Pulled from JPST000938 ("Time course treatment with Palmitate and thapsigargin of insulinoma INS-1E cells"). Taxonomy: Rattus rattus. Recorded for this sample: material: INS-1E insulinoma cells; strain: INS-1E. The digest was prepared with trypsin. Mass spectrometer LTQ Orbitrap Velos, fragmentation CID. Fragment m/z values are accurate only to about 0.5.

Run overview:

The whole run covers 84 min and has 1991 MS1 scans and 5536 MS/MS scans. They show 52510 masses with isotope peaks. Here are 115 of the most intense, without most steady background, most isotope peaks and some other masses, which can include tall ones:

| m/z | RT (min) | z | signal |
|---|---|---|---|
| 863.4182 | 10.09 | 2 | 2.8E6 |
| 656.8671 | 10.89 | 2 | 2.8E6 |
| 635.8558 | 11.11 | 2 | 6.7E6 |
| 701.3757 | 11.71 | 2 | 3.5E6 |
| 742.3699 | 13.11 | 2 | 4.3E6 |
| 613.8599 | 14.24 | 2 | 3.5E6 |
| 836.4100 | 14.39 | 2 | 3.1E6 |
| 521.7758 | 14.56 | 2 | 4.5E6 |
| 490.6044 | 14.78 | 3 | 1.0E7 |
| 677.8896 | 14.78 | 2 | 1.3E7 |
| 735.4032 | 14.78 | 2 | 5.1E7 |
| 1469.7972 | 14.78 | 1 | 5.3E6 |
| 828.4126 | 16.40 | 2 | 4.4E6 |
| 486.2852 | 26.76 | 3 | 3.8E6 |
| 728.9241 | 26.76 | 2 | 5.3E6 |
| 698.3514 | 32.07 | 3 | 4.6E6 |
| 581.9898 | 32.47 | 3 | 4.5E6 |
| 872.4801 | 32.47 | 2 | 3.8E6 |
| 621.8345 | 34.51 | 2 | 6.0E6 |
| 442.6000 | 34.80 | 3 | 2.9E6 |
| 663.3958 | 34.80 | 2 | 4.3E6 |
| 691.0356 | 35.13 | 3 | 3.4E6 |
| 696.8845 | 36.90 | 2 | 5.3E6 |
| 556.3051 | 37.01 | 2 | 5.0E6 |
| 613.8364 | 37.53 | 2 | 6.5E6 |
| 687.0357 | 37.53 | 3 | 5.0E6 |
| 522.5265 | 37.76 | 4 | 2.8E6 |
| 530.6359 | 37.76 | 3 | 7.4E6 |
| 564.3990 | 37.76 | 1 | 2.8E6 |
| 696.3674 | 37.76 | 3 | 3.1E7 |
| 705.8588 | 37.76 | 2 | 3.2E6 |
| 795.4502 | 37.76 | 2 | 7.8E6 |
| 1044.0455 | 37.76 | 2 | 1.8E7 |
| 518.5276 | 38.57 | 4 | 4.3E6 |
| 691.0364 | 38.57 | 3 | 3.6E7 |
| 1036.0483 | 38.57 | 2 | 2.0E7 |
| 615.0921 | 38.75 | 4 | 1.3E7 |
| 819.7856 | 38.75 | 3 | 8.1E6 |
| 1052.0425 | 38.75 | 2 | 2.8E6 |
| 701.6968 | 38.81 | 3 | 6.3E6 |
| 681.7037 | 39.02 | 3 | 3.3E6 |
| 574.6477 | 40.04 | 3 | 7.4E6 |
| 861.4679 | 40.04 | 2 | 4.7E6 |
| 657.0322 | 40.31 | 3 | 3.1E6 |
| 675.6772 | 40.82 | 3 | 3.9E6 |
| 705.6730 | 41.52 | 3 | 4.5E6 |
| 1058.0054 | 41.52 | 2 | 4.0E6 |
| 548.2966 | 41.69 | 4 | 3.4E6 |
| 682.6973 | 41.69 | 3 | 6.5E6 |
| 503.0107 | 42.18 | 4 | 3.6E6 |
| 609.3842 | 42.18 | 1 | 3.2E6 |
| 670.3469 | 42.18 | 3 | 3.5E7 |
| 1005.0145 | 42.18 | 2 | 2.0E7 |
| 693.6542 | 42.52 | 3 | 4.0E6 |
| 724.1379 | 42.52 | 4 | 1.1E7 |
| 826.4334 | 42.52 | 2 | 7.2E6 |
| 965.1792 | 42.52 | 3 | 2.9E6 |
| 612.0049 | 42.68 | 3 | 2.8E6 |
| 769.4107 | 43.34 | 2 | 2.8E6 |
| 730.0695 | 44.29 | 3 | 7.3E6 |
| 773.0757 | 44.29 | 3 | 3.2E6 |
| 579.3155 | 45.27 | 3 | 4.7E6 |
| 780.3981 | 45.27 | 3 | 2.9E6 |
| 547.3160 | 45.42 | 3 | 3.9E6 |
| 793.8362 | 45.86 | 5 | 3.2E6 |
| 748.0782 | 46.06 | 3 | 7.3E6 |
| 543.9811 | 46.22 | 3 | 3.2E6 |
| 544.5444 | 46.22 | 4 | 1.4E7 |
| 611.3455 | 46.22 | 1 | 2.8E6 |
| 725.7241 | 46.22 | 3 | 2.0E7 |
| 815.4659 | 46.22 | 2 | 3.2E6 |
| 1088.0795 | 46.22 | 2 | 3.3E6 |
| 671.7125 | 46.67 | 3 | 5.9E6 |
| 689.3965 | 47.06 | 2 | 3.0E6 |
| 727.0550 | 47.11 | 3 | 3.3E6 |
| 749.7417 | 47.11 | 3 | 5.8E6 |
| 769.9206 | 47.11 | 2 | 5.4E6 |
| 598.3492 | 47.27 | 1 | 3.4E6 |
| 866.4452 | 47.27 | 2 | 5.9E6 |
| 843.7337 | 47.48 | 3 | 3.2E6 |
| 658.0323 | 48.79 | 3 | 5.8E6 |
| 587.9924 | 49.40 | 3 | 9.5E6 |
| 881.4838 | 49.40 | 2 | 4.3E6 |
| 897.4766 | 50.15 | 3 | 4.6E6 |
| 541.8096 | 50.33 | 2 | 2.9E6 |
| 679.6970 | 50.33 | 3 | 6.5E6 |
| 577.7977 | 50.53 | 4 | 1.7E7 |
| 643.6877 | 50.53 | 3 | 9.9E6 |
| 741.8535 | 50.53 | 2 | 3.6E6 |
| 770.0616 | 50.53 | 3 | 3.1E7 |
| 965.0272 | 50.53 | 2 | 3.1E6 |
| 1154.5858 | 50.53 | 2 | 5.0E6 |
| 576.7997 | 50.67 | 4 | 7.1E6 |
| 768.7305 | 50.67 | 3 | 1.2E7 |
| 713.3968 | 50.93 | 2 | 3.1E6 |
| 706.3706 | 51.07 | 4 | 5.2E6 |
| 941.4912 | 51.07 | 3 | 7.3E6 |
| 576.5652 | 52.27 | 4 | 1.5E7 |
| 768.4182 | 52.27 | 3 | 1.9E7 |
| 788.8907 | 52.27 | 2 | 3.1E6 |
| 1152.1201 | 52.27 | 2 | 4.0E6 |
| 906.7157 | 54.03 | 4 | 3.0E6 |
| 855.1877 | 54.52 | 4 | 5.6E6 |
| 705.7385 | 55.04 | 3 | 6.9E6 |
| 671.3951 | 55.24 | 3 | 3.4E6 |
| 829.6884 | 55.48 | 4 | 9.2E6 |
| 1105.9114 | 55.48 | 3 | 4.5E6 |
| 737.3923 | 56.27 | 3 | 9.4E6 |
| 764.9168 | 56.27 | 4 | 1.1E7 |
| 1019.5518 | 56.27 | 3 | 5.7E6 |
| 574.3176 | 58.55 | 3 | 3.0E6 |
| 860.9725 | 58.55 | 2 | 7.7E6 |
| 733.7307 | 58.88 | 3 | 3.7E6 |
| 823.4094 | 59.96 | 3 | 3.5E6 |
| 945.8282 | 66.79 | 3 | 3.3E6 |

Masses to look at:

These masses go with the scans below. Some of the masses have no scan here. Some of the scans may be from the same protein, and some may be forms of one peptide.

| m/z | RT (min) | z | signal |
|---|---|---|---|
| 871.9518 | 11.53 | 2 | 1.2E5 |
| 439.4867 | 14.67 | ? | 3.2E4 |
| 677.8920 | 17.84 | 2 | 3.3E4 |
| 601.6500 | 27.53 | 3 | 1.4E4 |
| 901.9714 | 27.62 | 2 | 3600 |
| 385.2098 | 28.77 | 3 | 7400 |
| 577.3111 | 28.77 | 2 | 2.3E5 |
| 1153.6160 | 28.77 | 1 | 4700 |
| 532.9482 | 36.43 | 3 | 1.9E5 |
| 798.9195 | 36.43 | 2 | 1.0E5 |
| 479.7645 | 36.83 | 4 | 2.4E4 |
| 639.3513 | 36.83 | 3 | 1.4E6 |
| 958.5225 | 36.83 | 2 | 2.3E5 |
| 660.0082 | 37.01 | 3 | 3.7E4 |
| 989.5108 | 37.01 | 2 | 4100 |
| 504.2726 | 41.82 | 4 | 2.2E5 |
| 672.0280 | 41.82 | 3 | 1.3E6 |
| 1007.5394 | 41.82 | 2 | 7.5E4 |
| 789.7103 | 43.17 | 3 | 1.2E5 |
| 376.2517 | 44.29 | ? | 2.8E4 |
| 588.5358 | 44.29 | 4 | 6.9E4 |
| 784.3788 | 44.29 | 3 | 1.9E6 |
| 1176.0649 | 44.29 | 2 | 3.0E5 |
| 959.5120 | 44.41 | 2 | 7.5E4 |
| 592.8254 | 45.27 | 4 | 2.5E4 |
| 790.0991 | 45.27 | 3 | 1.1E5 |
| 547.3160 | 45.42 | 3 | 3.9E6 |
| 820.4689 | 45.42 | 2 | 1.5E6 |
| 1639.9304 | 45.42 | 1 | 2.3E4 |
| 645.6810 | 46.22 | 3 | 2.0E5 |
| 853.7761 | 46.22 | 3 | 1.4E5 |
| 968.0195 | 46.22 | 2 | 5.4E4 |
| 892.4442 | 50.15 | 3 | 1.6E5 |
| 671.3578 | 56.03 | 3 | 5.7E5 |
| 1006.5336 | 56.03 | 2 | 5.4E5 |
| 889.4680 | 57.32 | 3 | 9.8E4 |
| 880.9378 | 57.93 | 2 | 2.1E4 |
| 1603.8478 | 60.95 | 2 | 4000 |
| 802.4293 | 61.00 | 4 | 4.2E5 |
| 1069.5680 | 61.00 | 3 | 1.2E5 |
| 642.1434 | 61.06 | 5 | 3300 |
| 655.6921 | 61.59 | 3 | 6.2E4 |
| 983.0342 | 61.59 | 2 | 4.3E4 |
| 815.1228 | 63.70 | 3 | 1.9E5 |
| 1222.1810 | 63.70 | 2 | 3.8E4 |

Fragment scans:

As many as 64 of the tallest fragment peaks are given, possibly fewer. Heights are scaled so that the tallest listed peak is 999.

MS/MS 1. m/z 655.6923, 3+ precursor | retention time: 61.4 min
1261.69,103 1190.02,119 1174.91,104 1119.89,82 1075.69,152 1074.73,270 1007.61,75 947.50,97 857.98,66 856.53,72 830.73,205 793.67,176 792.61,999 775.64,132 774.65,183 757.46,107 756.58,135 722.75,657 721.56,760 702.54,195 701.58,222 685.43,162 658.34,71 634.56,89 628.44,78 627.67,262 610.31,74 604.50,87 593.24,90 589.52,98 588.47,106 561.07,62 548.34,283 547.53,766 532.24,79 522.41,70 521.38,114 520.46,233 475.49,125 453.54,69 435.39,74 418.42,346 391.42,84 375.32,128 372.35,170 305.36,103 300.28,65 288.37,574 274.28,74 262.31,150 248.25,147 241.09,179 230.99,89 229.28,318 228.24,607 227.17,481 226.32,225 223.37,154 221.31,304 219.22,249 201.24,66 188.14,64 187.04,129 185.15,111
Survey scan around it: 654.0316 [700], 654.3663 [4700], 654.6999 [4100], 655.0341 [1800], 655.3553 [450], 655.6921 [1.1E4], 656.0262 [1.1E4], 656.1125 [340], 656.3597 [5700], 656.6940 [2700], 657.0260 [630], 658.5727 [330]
Assigned peaks: y2 +LR 288.37, y4 +C(+57.02)V 547.53, y4(2+) 274.28, y5 +S 634.56, y6 +S 721.56, y7 +A 792.61, y14(2+) 774.65, b1 +(+304.21)-L 418.42, b2 +G 475.49, b3 +L 588.47, b4 +I 701.58, b5 +E 830.73, b7 +ED 1074.73, y4+i 548.34, y7+i 793.67, b7+i 1075.69
Leading candidate: (+304.21)-LGLIEEDVASSC(+57.02)VLR
Probability: 99%
From: Serine/arginine repetitive matrix 2 (Srrm2, A0A8I6A2Y2, Rattus norvegicus)

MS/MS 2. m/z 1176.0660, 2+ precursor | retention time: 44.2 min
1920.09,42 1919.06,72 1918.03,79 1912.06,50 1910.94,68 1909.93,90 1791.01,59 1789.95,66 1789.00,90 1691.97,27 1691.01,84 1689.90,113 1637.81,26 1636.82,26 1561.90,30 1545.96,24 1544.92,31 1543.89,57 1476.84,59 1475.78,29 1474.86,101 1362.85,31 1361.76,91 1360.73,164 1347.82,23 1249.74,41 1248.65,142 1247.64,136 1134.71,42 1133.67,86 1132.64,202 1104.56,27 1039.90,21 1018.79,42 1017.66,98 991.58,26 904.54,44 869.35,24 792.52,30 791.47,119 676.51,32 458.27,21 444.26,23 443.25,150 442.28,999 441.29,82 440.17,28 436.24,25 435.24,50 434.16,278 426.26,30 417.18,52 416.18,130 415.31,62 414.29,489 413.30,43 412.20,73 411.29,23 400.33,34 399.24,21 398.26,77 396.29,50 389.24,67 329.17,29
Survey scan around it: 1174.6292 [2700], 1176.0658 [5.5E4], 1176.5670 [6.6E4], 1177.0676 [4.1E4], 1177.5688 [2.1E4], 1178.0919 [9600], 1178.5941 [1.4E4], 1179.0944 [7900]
Assigned peaks: y4 434.16, y10 991.58, y11 +I 1104.56, y18 1909.93, b1 +(+304.21)-H 442.28, b3 +PH 676.51, b4 +D 791.47, b5 +I 904.54, b6 +I 1017.66, b7 +D 1132.64, b8 +D 1247.64, b9 +I 1360.73, b10 +N 1474.86, b11 +S 1561.90, b13 +GA 1689.90, b14 +V 1789.00, b15 +E 1918.03, y4-H2O 416.18, a1 414.29, y4+i 435.24, b1+i 443.25, b4+i 792.52, b6+i 1018.79, b7+i 1133.67, b9+i 1361.76, b10+i 1475.78, b13+i 1691.01, b14+i 1789.95, y18+i 1910.94, b15+i 1919.06
Leading candidate: (+304.21)-HPHDIIDDINSGAVEC(+57.02)PAS
Probability: 99%
From: Large ribosomal subunit protein uL11 (Rpl12, P23358, Rattus norvegicus)

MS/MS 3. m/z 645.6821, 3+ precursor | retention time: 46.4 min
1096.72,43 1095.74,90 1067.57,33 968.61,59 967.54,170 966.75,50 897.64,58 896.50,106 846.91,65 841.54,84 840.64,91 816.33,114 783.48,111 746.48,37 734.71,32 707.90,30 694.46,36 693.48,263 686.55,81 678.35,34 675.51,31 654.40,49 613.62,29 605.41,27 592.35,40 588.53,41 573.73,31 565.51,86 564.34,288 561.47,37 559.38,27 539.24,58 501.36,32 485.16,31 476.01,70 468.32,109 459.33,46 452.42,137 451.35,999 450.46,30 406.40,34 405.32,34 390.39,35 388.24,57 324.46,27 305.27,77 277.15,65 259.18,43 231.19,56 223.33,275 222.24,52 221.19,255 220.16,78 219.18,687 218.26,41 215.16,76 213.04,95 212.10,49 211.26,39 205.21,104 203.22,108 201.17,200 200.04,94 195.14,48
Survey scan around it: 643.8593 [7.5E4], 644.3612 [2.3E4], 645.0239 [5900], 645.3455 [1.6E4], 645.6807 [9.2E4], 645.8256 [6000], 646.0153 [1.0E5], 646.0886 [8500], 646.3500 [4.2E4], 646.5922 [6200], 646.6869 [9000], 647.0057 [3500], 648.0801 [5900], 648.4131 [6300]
Assigned peaks: y1 +K(+304.21) 451.35, y2 +L 564.34, y3 +E 693.48, y4 +M(+15.99) 840.64, b1 +(+304.21)-Y 468.32, b3 +AD 654.40, b4 +E 783.48, b5 +L 896.50, b6 +A 967.54, b7 +Q 1095.74, b9(2+) +M(+15.99)E 686.55, y3-H2O 675.51, y1+i 452.42, y2+i 565.51, y3+i 694.46, b5+i 897.64, b7+i 1096.72
Leading candidate: (+304.21)-YADELAQM(+15.99)ELK(+304.21)
Probability: 99%
From: Tax1-binding protein 1 homolog (Tax1bp1, Q66HA4, Rattus norvegicus)

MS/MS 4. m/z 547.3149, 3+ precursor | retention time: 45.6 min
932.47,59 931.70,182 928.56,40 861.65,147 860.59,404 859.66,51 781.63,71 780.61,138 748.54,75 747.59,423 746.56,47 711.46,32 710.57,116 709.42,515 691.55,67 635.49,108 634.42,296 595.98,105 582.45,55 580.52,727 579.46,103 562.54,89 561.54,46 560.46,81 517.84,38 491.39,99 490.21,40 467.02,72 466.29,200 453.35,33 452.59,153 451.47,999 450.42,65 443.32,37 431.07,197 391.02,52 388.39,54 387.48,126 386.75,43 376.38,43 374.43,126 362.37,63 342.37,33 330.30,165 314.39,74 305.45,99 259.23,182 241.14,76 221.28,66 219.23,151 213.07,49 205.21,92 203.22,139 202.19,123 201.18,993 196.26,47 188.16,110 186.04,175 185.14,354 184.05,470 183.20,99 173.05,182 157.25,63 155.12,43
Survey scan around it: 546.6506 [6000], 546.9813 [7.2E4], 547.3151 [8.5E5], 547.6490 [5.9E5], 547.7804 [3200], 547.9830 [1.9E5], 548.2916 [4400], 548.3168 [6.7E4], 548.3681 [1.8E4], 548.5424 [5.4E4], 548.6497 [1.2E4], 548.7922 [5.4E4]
Assigned peaks: y1 +K(+304.21) 451.47, y2 +E 580.52, y3 +E 709.42, y4 +A 780.61, y4(2+) 391.02, b1 +(+304.21)-A 376.38, b3 +EE 634.42, b4 +L 747.59, b4(2+) 374.43, b5 +L 860.59, b5(2+) 431.07, b6 +A 931.70, b6(2+) 466.29, y2-H2O 562.54, y3-H2O 691.55, y1+i 452.59, b3+i 635.49, y3+i 710.57, b4+i 748.54, y4+i 781.63, b5+i 861.65
Leading candidate: (+304.21)-AEELLAEEK(+304.21)
Probability: 99%
From: Dynamin-1-like protein (Dnm1l, O35303, Rattus norvegicus)

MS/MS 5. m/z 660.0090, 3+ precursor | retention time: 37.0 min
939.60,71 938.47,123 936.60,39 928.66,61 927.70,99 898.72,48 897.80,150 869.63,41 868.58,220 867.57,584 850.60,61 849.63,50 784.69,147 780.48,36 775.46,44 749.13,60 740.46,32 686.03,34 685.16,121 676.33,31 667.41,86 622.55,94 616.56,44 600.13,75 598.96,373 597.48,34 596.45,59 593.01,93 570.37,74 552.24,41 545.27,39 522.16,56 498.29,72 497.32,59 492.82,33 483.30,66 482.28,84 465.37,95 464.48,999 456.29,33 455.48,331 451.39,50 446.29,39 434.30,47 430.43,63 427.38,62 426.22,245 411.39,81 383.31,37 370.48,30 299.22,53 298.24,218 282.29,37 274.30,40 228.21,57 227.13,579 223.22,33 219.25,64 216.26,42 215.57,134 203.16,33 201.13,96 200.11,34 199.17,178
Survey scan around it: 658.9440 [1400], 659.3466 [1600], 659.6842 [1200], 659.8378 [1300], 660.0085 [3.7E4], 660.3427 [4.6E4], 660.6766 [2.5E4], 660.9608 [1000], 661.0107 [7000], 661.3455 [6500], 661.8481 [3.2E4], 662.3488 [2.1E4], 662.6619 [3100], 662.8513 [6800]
Assigned peaks: y2 +VR 274.30, y3 +R 430.43, y7 927.70, y12(2+) 685.16, y13(2+) +Q 749.13, y14(2+) +A 784.69, y16(2+) +PE 897.80, y16(3+) 598.96, y17(3+) +A 622.55, b3 +(+42.01)-AAP 282.29, b4 +E 411.39, b5 +A 482.28, b7 +QG 667.41, b8 +L 780.48, b10 +GV 936.60, y7(2+) or b5-H2O 464.48, y7+i 928.66
Leading candidate: (+42.01)-AAPEAQGLGVDPREDRVR
Probability: 99%
From: Zinc finger protein 277 (Zfp277, A0A8I5ZM30, Rattus norvegicus)

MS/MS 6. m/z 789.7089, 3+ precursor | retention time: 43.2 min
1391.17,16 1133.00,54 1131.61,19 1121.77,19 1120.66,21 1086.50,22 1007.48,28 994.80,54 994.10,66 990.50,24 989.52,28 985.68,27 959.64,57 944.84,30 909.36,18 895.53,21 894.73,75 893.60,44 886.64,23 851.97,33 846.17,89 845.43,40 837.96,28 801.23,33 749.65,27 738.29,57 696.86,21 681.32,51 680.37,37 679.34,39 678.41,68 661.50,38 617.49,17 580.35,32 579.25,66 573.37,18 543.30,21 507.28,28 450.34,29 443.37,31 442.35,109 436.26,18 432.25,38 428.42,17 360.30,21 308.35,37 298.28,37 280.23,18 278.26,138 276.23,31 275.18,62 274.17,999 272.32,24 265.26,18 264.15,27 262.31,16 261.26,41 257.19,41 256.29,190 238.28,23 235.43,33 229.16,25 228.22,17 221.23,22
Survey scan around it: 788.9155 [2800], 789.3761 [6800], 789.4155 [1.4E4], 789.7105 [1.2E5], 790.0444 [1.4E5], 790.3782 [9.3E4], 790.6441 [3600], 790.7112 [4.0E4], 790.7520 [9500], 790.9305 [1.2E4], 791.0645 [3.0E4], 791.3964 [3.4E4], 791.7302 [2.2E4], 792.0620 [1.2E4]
Against scan 2, the neutral mass is about 15.99 Da heavier. The peaks in common include scan 2's b1. Shifted by that mass: scan 2's y4 to 450.34, y10 to 1007.48, y11 to 1120.66.
Assigned peaks: y4 450.34, y5 +E 579.25, y6 +V 678.41, y9 +SGA 893.60, y10 +N 1007.48, y11 +I 1120.66, b1 +(+304.21)-H 442.35, b15(2+) 959.64, y3-H2O 272.32, y4-H2O 432.25, b1+i 443.37, y5+i 580.35, y6+i 679.34, y11+i 1121.77
Leading candidate: (+304.21)-HPHDIIDDINSGAVEC(+57.02)P(+15.99)AS
Probability: 75%
From: Large ribosomal subunit protein uL11 (Rpl12, P23358, Rattus norvegicus), if the peptide is right

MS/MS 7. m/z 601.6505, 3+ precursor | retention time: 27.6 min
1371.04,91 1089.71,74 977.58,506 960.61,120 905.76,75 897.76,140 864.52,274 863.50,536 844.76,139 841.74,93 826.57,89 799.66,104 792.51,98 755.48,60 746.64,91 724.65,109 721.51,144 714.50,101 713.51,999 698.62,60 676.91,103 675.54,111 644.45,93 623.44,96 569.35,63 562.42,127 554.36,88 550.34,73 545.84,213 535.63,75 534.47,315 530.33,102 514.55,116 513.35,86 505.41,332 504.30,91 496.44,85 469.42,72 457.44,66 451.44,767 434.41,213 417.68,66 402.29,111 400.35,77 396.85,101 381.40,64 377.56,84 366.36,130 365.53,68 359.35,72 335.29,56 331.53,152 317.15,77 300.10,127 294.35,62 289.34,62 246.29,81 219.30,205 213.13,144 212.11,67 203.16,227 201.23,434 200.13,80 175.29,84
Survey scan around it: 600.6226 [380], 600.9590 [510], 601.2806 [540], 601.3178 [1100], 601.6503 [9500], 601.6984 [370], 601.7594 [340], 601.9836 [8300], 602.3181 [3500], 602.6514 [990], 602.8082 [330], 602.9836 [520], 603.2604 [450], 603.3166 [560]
Assigned peaks: y1 +K(+304.21) 451.44, y3 +DM(+15.99) 713.51, y4 +I 826.57, b1 +(+304.21)-E 434.41, b2 +A 505.41, b4 +SE 721.51, b5 +A 792.51, b5(2+) 396.85, b6 +A 863.50, b7 +N 977.58, b8(2+) +I 545.84, b7-NH3 960.61, y3+i 714.50, b6+i 864.52
Leading candidate: (+304.21)-EASEAANIDM(+15.99)K(+304.21)
Probability: 99%
From: Protein prune homolog 2 (Prune2, A0A8I5YBN8, Rattus norvegicus)

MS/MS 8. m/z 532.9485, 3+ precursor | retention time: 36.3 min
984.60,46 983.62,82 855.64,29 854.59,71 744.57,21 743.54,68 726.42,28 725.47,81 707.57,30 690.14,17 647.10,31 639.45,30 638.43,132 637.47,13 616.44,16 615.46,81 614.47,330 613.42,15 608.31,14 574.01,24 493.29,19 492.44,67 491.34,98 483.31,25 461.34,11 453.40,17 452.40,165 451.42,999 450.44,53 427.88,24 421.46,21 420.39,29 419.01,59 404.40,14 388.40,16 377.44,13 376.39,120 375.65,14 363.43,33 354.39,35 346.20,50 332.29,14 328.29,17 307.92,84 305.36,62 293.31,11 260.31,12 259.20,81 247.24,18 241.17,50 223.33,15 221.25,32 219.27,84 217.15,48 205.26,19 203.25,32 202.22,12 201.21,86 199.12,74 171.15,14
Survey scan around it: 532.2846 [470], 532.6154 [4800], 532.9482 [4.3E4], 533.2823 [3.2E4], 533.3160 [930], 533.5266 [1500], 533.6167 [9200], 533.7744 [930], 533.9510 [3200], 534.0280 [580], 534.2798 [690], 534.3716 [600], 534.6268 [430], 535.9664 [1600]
Assigned peaks: y1 +K(+304.21) 451.42, y2 +Y 614.47, y2(2+) 307.92, y3 +E 743.54, b1 +(+304.21)-A 376.39, b2 +D 491.34, b3 +F 638.43, b4 +S 725.47, b6 +EE 983.62, b7(2+) +Y 574.01, b4-H2O(2+) 354.39, b6-H2O(2+) 483.31, b1+i 377.44, y1+i 452.40, y2+i 615.46, b3+i 639.45, b4+i 726.42, y3+i 744.57, b6+i 984.60
Leading candidate: (+304.21)-ADFSEEYK(+304.21)
Probability: 99%
From: 2',3'-cyclic-nucleotide 3'-phosphodiesterase (Cnp, P13233, Rattus norvegicus)

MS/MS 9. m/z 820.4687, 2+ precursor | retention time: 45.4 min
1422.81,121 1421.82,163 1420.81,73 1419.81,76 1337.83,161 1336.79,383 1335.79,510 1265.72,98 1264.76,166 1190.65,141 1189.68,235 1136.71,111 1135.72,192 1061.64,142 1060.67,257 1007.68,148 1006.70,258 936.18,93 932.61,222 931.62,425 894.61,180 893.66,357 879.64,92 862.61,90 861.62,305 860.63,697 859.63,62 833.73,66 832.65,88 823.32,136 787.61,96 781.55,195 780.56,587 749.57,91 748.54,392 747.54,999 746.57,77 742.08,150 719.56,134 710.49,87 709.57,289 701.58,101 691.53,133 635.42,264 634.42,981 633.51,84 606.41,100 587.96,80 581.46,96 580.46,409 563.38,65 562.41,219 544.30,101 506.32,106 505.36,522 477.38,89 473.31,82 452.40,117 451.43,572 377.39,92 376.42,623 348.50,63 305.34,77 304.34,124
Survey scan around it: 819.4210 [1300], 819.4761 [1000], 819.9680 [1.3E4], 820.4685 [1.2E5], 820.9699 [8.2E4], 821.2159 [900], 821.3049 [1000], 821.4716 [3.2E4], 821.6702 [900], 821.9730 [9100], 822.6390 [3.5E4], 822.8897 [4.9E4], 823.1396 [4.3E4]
The same neutral mass as scan 4, at another charge and at about the same time. The peaks in common include scan 4's b3, b4, b5, b6, y1, y2, y3 and y4.
Assigned peaks: y1 +K(+304.21) 451.43, y2 +E 580.46, y3 +E 709.57, y4 +A 780.56, y5 +L 893.66, y6 +L 1006.70, y7 +E 1135.72, y8 +E 1264.76, b1 +(+304.21)-A 376.42, b2 +E 505.36, b3 +E 634.42, b4 +L 747.54, b5 +L 860.63, b6 +A 931.62, b7 +E 1060.67, b8 +E 1189.68, y2-H2O 562.41, y3-H2O 691.53, a1 348.50, a2 477.38, a3 606.41, a4 719.56, b1+i 377.39, y1+i 452.40, b2+i 506.32, y2+i 581.46, b3+i 635.42, y3+i 710.49, b4+i 748.54, y4+i 781.55, b5+i 861.62, y5+i 894.61, b6+i 932.61, y6+i 1007.68, b7+i 1061.64, y7+i 1136.71, b8+i 1190.65, y8+i 1265.72
Leading candidate: (+304.21)-AEELLAEEK(+304.21)
Probability: 99%
From: Dynamin-1-like protein (Dnm1l, O35303, Rattus norvegicus)

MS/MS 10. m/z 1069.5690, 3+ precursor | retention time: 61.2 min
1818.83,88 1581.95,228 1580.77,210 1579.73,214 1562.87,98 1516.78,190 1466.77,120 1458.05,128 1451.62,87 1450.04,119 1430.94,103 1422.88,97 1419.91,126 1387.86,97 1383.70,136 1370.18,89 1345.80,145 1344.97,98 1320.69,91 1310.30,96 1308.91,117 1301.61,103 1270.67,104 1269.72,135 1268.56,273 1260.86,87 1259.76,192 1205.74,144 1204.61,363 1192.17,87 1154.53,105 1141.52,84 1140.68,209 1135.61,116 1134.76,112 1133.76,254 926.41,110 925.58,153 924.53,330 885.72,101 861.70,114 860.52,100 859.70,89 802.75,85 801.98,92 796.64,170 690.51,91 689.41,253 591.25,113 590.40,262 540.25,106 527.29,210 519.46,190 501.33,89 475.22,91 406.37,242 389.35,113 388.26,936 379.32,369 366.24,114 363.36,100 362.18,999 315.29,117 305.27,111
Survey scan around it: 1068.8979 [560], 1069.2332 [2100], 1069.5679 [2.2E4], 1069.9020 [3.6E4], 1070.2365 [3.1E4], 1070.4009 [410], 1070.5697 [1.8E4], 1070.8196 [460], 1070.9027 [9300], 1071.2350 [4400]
Assigned peaks: y8 924.53, y10 +TD 1140.68, y12 +AG 1268.56, y13 +D 1383.70, y22(2+) 1344.97, b1 +(+304.21)-T 406.37, b2 +L 519.46, b3 +A 590.40, b4 +V 689.41, b21(2+) 1422.88, b23(2+) +MG 1516.78, b2-H2O 501.33, b6-H2O 885.72, b3+i 591.25, y8+i 925.58, y10+i 1141.52, y12+i 1269.72
Leading candidate: (+304.21)-TLAVITK(+304.21)LDLM(+15.99)DAGTDAM(+31.99)DVLMGR
Probability: 85%
From: Dynamin-1-like protein (Dnm1l, O35303, Rattus norvegicus)

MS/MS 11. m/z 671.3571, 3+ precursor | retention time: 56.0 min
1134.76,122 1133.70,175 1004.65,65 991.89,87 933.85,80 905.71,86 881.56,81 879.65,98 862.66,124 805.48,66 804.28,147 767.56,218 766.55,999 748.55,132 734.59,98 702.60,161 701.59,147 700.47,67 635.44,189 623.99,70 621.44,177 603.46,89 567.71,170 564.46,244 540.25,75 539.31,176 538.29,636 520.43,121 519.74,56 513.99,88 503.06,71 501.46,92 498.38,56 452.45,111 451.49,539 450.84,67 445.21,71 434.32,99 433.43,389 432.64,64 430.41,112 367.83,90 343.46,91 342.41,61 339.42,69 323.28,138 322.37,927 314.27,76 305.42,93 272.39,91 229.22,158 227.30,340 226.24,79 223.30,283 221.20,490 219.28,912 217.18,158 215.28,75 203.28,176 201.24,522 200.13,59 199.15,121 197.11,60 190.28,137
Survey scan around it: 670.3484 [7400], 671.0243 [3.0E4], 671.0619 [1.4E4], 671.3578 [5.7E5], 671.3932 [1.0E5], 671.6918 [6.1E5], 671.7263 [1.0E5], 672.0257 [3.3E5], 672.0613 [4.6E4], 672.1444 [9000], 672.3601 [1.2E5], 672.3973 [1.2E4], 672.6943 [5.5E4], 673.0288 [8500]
Assigned peaks: y2 +FR 322.37, y3 +E 451.49, y3(2+) 226.24, y4 +S 538.29, y6 +ID 766.55, y7 +L 879.65, b1 +(+304.21)-Q 433.43, b2 +S 520.43, b3 +T 621.44, b4 +L 734.59, b5 +Q 862.66, b7 +AA 1004.65, b7(2+) 503.06, b9(2+) +EL 623.99, y5-H2O 635.44, y6-H2O 748.55, b3-H2O 603.46, a6 905.71, b8 or y10-NH3 1133.70, y3+i 452.45, y4+i 539.31, y6+i 767.56
Leading candidate: (+304.21)-QSTLQAAELIDSEFR
Probability: 99%
From: B-TFIID TATA-box binding protein associated factor 1 (Btaf1, F1LW16, Rattus norvegicus)

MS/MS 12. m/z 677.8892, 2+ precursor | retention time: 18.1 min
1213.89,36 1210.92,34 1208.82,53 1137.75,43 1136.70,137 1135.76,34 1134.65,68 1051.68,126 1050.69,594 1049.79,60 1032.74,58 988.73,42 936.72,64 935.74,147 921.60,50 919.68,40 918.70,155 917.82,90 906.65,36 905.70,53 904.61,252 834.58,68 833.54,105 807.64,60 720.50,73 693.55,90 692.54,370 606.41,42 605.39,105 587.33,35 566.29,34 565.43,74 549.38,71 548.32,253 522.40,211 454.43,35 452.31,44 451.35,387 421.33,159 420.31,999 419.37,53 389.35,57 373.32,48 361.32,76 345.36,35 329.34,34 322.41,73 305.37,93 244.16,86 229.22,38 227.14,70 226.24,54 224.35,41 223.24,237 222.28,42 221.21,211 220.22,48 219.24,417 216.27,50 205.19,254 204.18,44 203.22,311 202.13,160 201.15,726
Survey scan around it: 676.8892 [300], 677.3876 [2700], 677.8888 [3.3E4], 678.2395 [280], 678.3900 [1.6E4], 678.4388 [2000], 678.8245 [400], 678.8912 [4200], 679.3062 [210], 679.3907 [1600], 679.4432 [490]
Assigned peaks: -
Leading candidate: not identified

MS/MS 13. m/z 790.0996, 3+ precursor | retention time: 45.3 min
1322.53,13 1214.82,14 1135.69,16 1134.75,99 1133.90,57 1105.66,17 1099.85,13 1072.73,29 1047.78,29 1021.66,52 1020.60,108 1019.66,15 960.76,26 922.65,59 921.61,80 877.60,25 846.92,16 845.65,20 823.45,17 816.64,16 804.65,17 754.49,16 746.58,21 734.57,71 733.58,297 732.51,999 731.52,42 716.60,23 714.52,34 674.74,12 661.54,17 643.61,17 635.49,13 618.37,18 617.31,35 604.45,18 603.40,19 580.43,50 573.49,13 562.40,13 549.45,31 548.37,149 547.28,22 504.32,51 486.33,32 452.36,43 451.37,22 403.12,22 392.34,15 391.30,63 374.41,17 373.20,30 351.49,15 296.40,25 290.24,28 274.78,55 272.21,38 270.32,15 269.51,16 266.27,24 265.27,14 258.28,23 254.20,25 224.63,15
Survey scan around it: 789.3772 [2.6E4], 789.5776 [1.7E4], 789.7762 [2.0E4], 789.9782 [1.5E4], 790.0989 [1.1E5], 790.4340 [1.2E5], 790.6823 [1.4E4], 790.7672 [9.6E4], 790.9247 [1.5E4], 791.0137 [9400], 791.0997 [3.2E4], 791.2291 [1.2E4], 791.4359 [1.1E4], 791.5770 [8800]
Assigned peaks: y1 +K(+304.21) 451.37, y2 +P 548.37, y2(2+) 274.78, y4 +PS 732.51, y5 +L 845.65, y6 +D 960.76, y7 +S 1047.78, y8 +S 1134.75, b1 +(+304.21)-M(+15.99) 452.36, b6 921.61, b7 +V 1020.60, y4-H2O 714.52, y2+i 549.45, y4+i 733.58, b6+i 922.65, b7+i 1021.66, y8+i 1135.69
Leading candidate: (+304.21)-M(+15.99)GPDTVVITSSDLPSPK(+304.21)
Probability: 99%
From: Pyridoxal kinase (Pdxk, O35331, Rattus norvegicus)

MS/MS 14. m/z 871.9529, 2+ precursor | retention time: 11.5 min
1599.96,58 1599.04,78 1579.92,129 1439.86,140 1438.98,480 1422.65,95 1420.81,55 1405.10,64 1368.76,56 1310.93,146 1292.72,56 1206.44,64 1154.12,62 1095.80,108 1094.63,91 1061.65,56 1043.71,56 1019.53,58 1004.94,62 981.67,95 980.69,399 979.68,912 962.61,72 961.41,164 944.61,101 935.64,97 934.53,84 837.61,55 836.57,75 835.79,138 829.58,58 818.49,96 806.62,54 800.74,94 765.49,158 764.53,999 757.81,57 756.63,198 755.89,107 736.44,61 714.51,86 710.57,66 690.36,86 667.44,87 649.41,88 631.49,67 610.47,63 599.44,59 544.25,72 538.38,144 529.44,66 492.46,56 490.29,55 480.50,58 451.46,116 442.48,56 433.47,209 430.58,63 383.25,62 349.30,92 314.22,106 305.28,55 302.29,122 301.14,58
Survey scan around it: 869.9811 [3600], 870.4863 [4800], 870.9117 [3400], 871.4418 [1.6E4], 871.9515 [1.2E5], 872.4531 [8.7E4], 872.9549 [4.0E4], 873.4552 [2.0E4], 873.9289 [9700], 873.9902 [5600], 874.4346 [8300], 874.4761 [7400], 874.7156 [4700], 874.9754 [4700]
Assigned peaks: y1 +K(+304.21) 451.46, y2 +S 538.38, y3 +E 667.44, y6 +TNP 979.68, y7 +D 1094.63, y9 +SE 1310.93, b3 +(+304.21)-QSE 649.41, b3-H2O 631.49, a2 492.46, a4 736.44, b1 or y1-H2O 433.47, b4 or y4 764.53, y6+i 980.69
Leading candidate: (+304.21)-QSEDTNPESK(+304.21)
Probability: 99%
From: Luc7-like protein (Luc7l3, D3ZFB2, Rattus norvegicus)

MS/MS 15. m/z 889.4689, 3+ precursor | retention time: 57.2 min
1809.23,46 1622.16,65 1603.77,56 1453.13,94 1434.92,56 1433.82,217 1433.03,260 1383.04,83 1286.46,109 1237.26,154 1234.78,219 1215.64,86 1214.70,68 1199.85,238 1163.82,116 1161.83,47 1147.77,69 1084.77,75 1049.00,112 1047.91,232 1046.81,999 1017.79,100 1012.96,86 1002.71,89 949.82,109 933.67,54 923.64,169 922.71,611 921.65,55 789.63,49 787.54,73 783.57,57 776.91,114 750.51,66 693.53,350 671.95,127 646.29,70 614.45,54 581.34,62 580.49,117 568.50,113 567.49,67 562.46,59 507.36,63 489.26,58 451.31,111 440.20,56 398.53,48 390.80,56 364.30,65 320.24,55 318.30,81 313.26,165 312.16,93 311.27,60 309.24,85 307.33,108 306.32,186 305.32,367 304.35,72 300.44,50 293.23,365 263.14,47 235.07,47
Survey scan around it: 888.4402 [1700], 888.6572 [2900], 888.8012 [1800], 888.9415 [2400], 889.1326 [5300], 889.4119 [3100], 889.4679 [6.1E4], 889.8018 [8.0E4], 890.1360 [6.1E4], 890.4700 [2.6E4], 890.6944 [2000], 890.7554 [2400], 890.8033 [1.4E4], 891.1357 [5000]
Assigned peaks: y1 +K(+304.21) 451.31, y2 +E 580.49, y3 +L 693.53, y5 +QQ 949.82, y6 +P 1046.81, y7 +T 1147.77, y8 +S 1234.78, y10 +AF 1453.13, b2 +(+304.21)-DF 567.49, b8 1214.70, b10 +AF 1433.03, y2-H2O 562.46, b6 or y13(2+) 922.71, y6+i 1047.91
Leading candidate: (+304.21)-DFAANVYEAFSTPQQLEK(+304.21)
Probability: 99%
From: Peroxisomal biogenesis factor 3 (Pex3, Q9JJK4, Rattus norvegicus)

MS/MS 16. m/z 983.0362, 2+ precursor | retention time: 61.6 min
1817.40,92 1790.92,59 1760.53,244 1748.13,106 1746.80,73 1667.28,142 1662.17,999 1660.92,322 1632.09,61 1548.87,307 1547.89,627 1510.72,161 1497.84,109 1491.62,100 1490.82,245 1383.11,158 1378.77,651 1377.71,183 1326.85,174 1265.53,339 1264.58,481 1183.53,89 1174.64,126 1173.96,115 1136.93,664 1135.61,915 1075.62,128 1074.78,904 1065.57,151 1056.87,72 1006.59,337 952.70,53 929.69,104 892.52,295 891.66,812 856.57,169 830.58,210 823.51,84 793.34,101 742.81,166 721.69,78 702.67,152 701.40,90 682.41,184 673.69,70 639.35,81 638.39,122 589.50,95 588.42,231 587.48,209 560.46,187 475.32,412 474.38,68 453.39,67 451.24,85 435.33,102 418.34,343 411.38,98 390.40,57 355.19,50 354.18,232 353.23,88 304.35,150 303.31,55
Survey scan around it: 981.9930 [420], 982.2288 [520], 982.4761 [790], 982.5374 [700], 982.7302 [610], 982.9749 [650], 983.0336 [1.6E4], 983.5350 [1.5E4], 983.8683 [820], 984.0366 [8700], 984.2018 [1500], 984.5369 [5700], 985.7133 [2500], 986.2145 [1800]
The same neutral mass as scan 1, at another charge and at about the same time. Recurring here: that scan's b1, b2, b3, b4, b5 and b7.
Assigned peaks: y8 891.66, y9 +D 1006.59, y10 +E 1135.61, y11 +E 1264.58, y12 +I 1377.71, y13 +L 1490.82, y14 +G 1547.89, b1 +(+304.21)-L 418.34, b2 +G 475.32, b3 +L 588.42, b4 +I 701.40, b5 +E 830.58, b7 +ED 1074.78, b14 1790.92, a1 390.40, a3 560.46, a4 673.69, b3+i 589.50, y8+i 892.52, b7+i 1075.62, y11+i 1265.53, y14+i 1548.87
Leading candidate: (+304.21)-LGLIEEDVASSC(+57.02)VLR
Probability: 98%
From: Serine/arginine repetitive matrix 2 (Srrm2, A0A8I6A2Y2, Rattus norvegicus)

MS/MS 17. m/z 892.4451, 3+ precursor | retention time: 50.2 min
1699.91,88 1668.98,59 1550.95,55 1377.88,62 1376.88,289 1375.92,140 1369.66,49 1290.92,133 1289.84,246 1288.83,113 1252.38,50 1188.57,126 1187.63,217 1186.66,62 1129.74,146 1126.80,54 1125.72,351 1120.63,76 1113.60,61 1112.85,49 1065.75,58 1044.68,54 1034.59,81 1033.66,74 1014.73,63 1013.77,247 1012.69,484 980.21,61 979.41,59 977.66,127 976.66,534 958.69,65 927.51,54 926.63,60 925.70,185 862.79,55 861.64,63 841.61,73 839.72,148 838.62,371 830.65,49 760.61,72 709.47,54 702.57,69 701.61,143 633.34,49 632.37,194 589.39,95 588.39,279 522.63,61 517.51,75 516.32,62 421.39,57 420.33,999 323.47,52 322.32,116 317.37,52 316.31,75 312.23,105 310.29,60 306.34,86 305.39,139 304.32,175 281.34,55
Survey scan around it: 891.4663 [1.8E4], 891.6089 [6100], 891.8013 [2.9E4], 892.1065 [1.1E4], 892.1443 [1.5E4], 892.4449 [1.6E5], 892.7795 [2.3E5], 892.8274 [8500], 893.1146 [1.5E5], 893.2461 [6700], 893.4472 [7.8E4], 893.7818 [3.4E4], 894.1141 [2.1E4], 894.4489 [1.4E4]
Assigned peaks: y2 +ER 304.32, y5 +ANV 588.39, y6 +I 701.61, y7 +H 838.62, y8 +S 925.70, y9 +S 1012.69, y10 +L 1125.72, y11 +Y 1288.83, y12 +S 1375.92, y14(3+) +GL 516.32, y16 +GP 1699.91, b1 +(+304.21)-D 420.33, b3 +PD 632.37, b4 +Q 760.61, b5 +T 861.64, b6 +D 976.66, b7 +G 1033.66, b9 +PG 1187.63, b12 +LSY 1550.95, b17(2+) 1044.68, b20(2+) +ANV 1186.66, y16-H2O(2+) 841.61, b8-NH3 1113.60, b1+i 421.39, y5+i 589.39, b3+i 633.34, y6+i 702.57, y7+i 839.72, y8+i 926.63, b6+i 977.66, y9+i 1013.77, y10+i 1126.80, b9+i 1188.57
Leading candidate: (+304.21)-DPDQTDGPGLSYLSSHIANVER
Probability: 99%
From: Gelsolin (Gsn, Q68FP1, Rattus norvegicus)

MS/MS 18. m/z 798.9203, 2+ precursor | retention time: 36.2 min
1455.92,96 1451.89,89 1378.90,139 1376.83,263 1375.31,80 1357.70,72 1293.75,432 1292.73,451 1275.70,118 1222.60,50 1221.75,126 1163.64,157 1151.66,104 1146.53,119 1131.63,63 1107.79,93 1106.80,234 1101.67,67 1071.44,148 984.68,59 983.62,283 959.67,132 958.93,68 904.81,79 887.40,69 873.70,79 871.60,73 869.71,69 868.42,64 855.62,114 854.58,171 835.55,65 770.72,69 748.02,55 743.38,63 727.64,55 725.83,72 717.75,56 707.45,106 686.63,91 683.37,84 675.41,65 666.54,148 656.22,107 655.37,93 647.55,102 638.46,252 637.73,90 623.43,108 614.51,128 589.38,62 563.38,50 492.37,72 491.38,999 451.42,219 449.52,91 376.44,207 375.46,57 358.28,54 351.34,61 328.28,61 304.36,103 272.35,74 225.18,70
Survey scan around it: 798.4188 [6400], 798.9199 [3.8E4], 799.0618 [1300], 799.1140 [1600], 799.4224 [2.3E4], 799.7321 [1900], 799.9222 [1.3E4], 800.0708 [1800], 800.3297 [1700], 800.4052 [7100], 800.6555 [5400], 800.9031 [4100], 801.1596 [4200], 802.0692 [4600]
Same neutral mass as scan 8, in a different charge state and at about the same time. The peaks in common include that scan's b1, b2, b3, b6, y1 and y2.
Assigned peaks: y1 +K(+304.21) 451.42, y2 +Y 614.51, y5 +SEE 959.67, y6 +F 1106.80, y7 +D 1221.75, b1 +(+304.21)-A 376.44, b2 +D 491.38, b3 +F 638.46, b5 +SE 854.58, b6 +E 983.62, b7 +Y 1146.53, b4-H2O 707.45, b2+i 492.37, b6+i 984.68, y6+i 1107.79, y7+i 1222.60
Leading candidate: (+304.21)-ADFSEEYK(+304.21)
Probability: 99%
From: 2',3'-cyclic-nucleotide 3'-phosphodiesterase (Cnp, P13233, Rattus norvegicus)

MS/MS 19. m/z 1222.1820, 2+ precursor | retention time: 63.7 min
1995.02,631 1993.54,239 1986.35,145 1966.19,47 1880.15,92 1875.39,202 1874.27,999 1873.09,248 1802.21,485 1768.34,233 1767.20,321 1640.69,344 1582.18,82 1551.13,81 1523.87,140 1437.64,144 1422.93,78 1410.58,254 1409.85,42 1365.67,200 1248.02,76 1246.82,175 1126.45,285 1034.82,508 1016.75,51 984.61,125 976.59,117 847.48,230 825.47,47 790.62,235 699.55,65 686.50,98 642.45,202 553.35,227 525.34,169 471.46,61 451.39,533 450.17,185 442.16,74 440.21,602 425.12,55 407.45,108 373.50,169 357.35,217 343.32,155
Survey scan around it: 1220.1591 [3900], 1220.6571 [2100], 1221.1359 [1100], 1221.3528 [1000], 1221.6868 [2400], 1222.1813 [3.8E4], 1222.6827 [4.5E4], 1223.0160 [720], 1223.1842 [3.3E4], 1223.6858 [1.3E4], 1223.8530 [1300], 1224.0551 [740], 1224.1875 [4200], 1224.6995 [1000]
Assigned peaks: y1 +K(+304.21) 451.39, y4 +LII 790.62, y6 +PF 1034.82, y12 1802.21, y13 +A 1873.09, y14 +L 1986.35, b4 357.35, b7 +TLA 642.45, b13 1409.85, b16 +PFL 1767.20, b17 +I 1880.15, y6-H2O 1016.75, y14-H2O(2+) 984.61, b5-H2O 440.21, b6-H2O 553.35, b16+i 1768.34
Leading candidate: (+42.01)-ASVGTLAFDEYGRPFLIIK(+304.21)
Probability: 99%
From: T-complex protein 1 subunit epsilon (Cct5, Q68FQ0, Rattus norvegicus)

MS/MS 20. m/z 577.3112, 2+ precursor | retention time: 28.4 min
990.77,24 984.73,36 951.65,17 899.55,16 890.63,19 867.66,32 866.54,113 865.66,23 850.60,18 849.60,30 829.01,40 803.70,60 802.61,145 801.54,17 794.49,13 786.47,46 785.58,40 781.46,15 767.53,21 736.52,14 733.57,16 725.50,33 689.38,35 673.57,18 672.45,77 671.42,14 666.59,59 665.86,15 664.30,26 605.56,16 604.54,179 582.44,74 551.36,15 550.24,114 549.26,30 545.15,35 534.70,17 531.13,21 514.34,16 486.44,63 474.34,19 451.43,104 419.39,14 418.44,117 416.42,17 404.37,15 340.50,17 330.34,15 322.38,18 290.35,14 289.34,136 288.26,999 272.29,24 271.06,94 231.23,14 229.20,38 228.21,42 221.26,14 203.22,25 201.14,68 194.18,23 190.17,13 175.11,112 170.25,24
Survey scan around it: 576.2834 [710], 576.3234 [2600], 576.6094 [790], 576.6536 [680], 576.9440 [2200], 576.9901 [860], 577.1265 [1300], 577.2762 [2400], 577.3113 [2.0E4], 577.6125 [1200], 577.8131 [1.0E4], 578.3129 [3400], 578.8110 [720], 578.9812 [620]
Assigned peaks: y1 +R 175.11, y2 +L 288.26, y4 +M(+15.99)D 550.24, b1 +(+304.21)-L 418.44, b3 +AD 604.54, b5 +M(+15.99)D 866.54, y2-NH3 271.06, b1+i 419.39, y4+i 551.36, b3+i 605.56, b5+i 867.66
Leading candidate: (+304.21)-LADM(+15.99)DLR
Probability: 85%
From: TNF receptor-associated factor (Traf3, A0A0G2K7X2, Rattus norvegicus)

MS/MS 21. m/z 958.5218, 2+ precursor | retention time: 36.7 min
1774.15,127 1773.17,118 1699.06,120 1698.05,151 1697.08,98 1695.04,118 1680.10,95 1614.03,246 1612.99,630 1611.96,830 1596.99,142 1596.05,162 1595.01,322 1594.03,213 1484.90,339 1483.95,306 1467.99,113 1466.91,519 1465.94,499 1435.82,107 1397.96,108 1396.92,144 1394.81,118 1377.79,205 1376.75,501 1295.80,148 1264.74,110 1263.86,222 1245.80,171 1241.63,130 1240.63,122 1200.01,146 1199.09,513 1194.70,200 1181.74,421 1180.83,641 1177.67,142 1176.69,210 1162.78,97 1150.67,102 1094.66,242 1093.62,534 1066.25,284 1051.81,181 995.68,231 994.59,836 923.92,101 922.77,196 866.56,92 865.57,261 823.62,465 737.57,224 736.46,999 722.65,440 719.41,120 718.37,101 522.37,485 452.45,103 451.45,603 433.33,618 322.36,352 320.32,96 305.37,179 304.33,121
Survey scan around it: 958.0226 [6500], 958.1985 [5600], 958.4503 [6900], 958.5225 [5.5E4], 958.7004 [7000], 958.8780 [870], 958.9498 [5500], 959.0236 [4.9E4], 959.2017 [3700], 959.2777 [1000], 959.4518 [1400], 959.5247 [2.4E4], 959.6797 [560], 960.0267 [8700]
Assigned peaks: y1 +K(+304.21) 451.45, y2 +A 522.37, y4 +SL 722.65, y5 +T 823.62, y6 +V 922.77, y7 +E 1051.81, y8 +E 1180.83, y9 +D 1295.80, y10 +T 1396.92, y11 +S 1483.95, b1 +(+304.21)-Q 433.33, b4 +STD 736.46, b5 +E 865.57, b6 +E 994.59, b7 +V 1093.62, b8 +T 1194.70, b10 +SL 1394.81, b11 +A 1465.94, y8-H2O 1162.78, y11-NH3 1466.91, b4-H2O 718.37, b4-NH3 719.41, b8-H2O 1176.69, b10-H2O 1376.75, y1+i 452.45, b4+i 737.57, b5+i 866.56, y6+i 923.92, b6+i 995.68, b7+i 1094.66, y8+i 1181.74, y10+i 1397.96, y11-NH3+i 1467.99, y11+i 1484.90
Leading candidate: (+304.21)-QSTDEEVTSLAK(+304.21)
Probability: 99%
From: Transcription elongation factor A protein 1 (Tcea1, Q4KLL0, Rattus norvegicus)

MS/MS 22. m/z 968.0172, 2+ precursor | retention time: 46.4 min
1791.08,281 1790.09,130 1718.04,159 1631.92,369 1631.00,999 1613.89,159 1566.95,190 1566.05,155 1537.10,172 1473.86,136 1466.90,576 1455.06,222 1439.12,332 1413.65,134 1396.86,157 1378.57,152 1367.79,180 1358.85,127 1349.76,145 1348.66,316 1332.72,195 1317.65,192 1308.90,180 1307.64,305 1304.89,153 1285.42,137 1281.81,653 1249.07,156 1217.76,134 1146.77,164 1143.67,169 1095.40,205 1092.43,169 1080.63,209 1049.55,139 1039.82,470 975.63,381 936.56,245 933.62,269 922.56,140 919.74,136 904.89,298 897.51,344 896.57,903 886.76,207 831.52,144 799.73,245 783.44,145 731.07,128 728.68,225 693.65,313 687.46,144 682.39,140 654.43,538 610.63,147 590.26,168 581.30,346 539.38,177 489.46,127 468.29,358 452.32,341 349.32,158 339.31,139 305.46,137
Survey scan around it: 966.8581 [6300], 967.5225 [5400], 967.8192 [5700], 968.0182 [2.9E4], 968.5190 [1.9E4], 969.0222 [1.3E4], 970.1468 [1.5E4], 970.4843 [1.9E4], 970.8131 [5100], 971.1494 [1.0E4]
The same neutral mass as scan 3, in a different charge state and at about the same time. The peaks in common include scan 3's b1, b3, b4, b5 and y3.
Assigned peaks: y3 +ELK(+304.21) 693.65, y6 +AQM(+15.99) 1039.82, y8 +EL 1281.81, y9 +D 1396.86, b1 +(+304.21)-Y 468.29, b2 +A 539.38, b3 +D 654.43, b4 +E 783.44, b5 +L 896.57, b10-H2O 1466.90, b5+i 897.51
Leading candidate: (+304.21)-YADELAQM(+15.99)ELK(+304.21)
Probability: 99%
From: Tax1-binding protein 1 homolog (Tax1bp1, Q66HA4, Rattus norvegicus)

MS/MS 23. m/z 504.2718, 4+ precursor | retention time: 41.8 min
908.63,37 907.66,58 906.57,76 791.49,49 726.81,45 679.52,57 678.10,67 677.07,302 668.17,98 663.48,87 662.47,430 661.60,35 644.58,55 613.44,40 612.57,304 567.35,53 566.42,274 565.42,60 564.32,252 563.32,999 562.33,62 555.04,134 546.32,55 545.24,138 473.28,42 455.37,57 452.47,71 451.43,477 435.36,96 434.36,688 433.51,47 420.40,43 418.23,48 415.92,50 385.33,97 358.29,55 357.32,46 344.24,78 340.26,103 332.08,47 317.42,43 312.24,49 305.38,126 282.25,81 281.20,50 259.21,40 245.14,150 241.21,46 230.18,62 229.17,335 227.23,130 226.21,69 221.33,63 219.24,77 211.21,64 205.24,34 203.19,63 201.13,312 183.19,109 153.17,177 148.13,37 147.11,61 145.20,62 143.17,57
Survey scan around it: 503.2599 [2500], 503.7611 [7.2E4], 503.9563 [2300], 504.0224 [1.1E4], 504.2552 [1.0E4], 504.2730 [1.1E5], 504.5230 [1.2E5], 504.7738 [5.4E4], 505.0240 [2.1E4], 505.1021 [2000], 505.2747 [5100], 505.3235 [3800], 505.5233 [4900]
Assigned peaks: y1 +K(+304.21) 451.43, y1(2+) 226.21, y2 +D 566.42, y3 +L 679.52, y3(2+) 340.26, y6(2+) +LC(+57.02)R 555.04, y7(2+) +D 612.57, y8(2+) +E 677.07, b1 +(+304.21)-E 434.36, b2 +E 563.32, b2(2+) 282.25, b3 +V 662.47, b4 +E 791.49, b5 +D 906.57, y8-H2O(2+) or b8(2+) 668.17, b1+i 435.36, y1+i 452.47, b2+i 564.32, y2+i 567.35, b3+i 663.48
Leading candidate: (+304.21)-EEVEDLC(+57.02)RLDK(+304.21)
Probability: 99%
From: Delta-1-pyrroline-5-carboxylate synthase (Aldh18a1, A0A8I6AAN3, Rattus norvegicus)

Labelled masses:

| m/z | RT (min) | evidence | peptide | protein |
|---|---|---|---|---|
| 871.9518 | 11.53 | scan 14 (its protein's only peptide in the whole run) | (+304.21)-QSEDTNPESK(+304.21) | Luc7l3 (rests on one peptide) |
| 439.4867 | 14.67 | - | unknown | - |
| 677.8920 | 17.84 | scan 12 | unknown | - |
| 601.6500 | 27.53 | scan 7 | (+304.21)-EASEAANIDM(+15.99)K(+304.21) | Prune2 |
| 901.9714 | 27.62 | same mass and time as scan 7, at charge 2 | (+304.21)-EASEAANIDM(+15.99)K(+304.21) | Prune2 |
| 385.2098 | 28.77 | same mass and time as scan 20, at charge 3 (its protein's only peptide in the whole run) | (+304.21)-LADM(+15.99)DLR | Traf3 (rests on one peptide) |
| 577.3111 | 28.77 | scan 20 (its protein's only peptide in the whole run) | (+304.21)-LADM(+15.99)DLR | Traf3 (rests on one peptide) |
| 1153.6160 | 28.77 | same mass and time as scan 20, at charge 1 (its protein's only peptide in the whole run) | (+304.21)-LADM(+15.99)DLR | Traf3 (rests on one peptide) |
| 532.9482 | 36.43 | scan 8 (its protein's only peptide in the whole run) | (+304.21)-ADFSEEYK(+304.21) | Cnp (rests on one peptide) |
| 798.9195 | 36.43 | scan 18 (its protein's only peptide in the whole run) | (+304.21)-ADFSEEYK(+304.21) | Cnp (rests on one peptide) |
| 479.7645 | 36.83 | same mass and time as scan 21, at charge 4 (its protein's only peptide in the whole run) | (+304.21)-QSTDEEVTSLAK(+304.21) | Tcea1 (rests on one peptide) |
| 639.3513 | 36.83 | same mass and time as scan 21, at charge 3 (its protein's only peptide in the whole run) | (+304.21)-QSTDEEVTSLAK(+304.21) | Tcea1 (rests on one peptide) |
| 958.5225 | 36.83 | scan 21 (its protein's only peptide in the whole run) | (+304.21)-QSTDEEVTSLAK(+304.21) | Tcea1 (rests on one peptide) |
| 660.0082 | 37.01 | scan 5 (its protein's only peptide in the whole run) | (+42.01)-AAPEAQGLGVDPREDRVR | Zfp277 (rests on one peptide) |
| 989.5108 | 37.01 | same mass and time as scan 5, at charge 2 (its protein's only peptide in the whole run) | (+42.01)-AAPEAQGLGVDPREDRVR | Zfp277 (rests on one peptide) |
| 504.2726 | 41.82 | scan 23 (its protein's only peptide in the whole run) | (+304.21)-EEVEDLC(+57.02)RLDK(+304.21) | Aldh18a1 (rests on one peptide) |
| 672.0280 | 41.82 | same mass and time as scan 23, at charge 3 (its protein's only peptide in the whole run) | (+304.21)-EEVEDLC(+57.02)RLDK(+304.21) | Aldh18a1 (rests on one peptide) |
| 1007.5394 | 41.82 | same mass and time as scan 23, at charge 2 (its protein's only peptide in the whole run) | (+304.21)-EEVEDLC(+57.02)RLDK(+304.21) | Aldh18a1 (rests on one peptide) |
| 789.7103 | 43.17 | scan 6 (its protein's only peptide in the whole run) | (+304.21)-HPHDIIDDINSGAVEC(+57.02)P(+15.99)AS (uncertain) | Rpl12, if the peptide is right (rests on one peptide) |
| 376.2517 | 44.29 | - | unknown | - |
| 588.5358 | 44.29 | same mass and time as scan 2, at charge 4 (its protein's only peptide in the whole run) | (+304.21)-HPHDIIDDINSGAVEC(+57.02)PAS | Rpl12 (rests on one peptide) |
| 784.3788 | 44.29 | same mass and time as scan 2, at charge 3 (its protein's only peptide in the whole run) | (+304.21)-HPHDIIDDINSGAVEC(+57.02)PAS | Rpl12 (rests on one peptide) |
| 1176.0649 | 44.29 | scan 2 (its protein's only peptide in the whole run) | (+304.21)-HPHDIIDDINSGAVEC(+57.02)PAS | Rpl12 (rests on one peptide) |
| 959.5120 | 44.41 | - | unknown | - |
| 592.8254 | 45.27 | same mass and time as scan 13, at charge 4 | (+304.21)-M(+15.99)GPDTVVITSSDLPSPK(+304.21) | Pdxk |
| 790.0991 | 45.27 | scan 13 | (+304.21)-M(+15.99)GPDTVVITSSDLPSPK(+304.21) | Pdxk |
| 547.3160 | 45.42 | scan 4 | (+304.21)-AEELLAEEK(+304.21) | Dnm1l |
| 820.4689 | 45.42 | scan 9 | (+304.21)-AEELLAEEK(+304.21) | Dnm1l |
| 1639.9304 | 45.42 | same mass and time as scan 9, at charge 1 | (+304.21)-AEELLAEEK(+304.21) | Dnm1l |
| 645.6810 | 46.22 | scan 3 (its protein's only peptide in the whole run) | (+304.21)-YADELAQM(+15.99)ELK(+304.21) | Tax1bp1 (rests on one peptide) |
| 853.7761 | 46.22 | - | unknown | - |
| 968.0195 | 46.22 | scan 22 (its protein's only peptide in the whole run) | (+304.21)-YADELAQM(+15.99)ELK(+304.21) | Tax1bp1 (rests on one peptide) |
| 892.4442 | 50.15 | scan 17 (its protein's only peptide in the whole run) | (+304.21)-DPDQTDGPGLSYLSSHIANVER | Gsn (rests on one peptide) |
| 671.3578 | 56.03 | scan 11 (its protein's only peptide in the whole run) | (+304.21)-QSTLQAAELIDSEFR | Btaf1 (rests on one peptide) |
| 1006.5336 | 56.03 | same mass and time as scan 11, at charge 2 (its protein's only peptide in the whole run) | (+304.21)-QSTLQAAELIDSEFR | Btaf1 (rests on one peptide) |
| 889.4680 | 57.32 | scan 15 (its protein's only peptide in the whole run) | (+304.21)-DFAANVYEAFSTPQQLEK(+304.21) | Pex3 (rests on one peptide) |
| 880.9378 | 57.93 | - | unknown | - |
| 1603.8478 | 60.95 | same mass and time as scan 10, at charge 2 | (+304.21)-TLAVITK(+304.21)LDLM(+15.99)DAGTDAM(+31.99)DVLMGR | Dnm1l |
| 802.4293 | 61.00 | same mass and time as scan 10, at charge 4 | (+304.21)-TLAVITK(+304.21)LDLM(+15.99)DAGTDAM(+31.99)DVLMGR | Dnm1l |
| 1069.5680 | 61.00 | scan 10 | (+304.21)-TLAVITK(+304.21)LDLM(+15.99)DAGTDAM(+31.99)DVLMGR | Dnm1l |
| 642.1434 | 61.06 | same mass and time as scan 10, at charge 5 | (+304.21)-TLAVITK(+304.21)LDLM(+15.99)DAGTDAM(+31.99)DVLMGR | Dnm1l |
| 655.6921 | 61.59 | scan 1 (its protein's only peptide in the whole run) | (+304.21)-LGLIEEDVASSC(+57.02)VLR | Srrm2 (rests on one peptide) |
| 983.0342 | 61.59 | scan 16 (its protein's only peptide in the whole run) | (+304.21)-LGLIEEDVASSC(+57.02)VLR | Srrm2 (rests on one peptide) |
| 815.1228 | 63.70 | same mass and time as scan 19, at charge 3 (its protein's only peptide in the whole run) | (+42.01)-ASVGTLAFDEYGRPFLIIK(+304.21) | Cct5 (rests on one peptide) |
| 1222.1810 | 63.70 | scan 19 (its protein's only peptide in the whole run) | (+42.01)-ASVGTLAFDEYGRPFLIIK(+304.21) | Cct5 (rests on one peptide) |

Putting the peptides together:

- Scans 4, 9 and 10: 2 peptides of Dynamin-1-like protein (Dnm1l, O35303, Rattus norvegicus). These scans cover residues 223-246 and 617-625 of its 755 residues.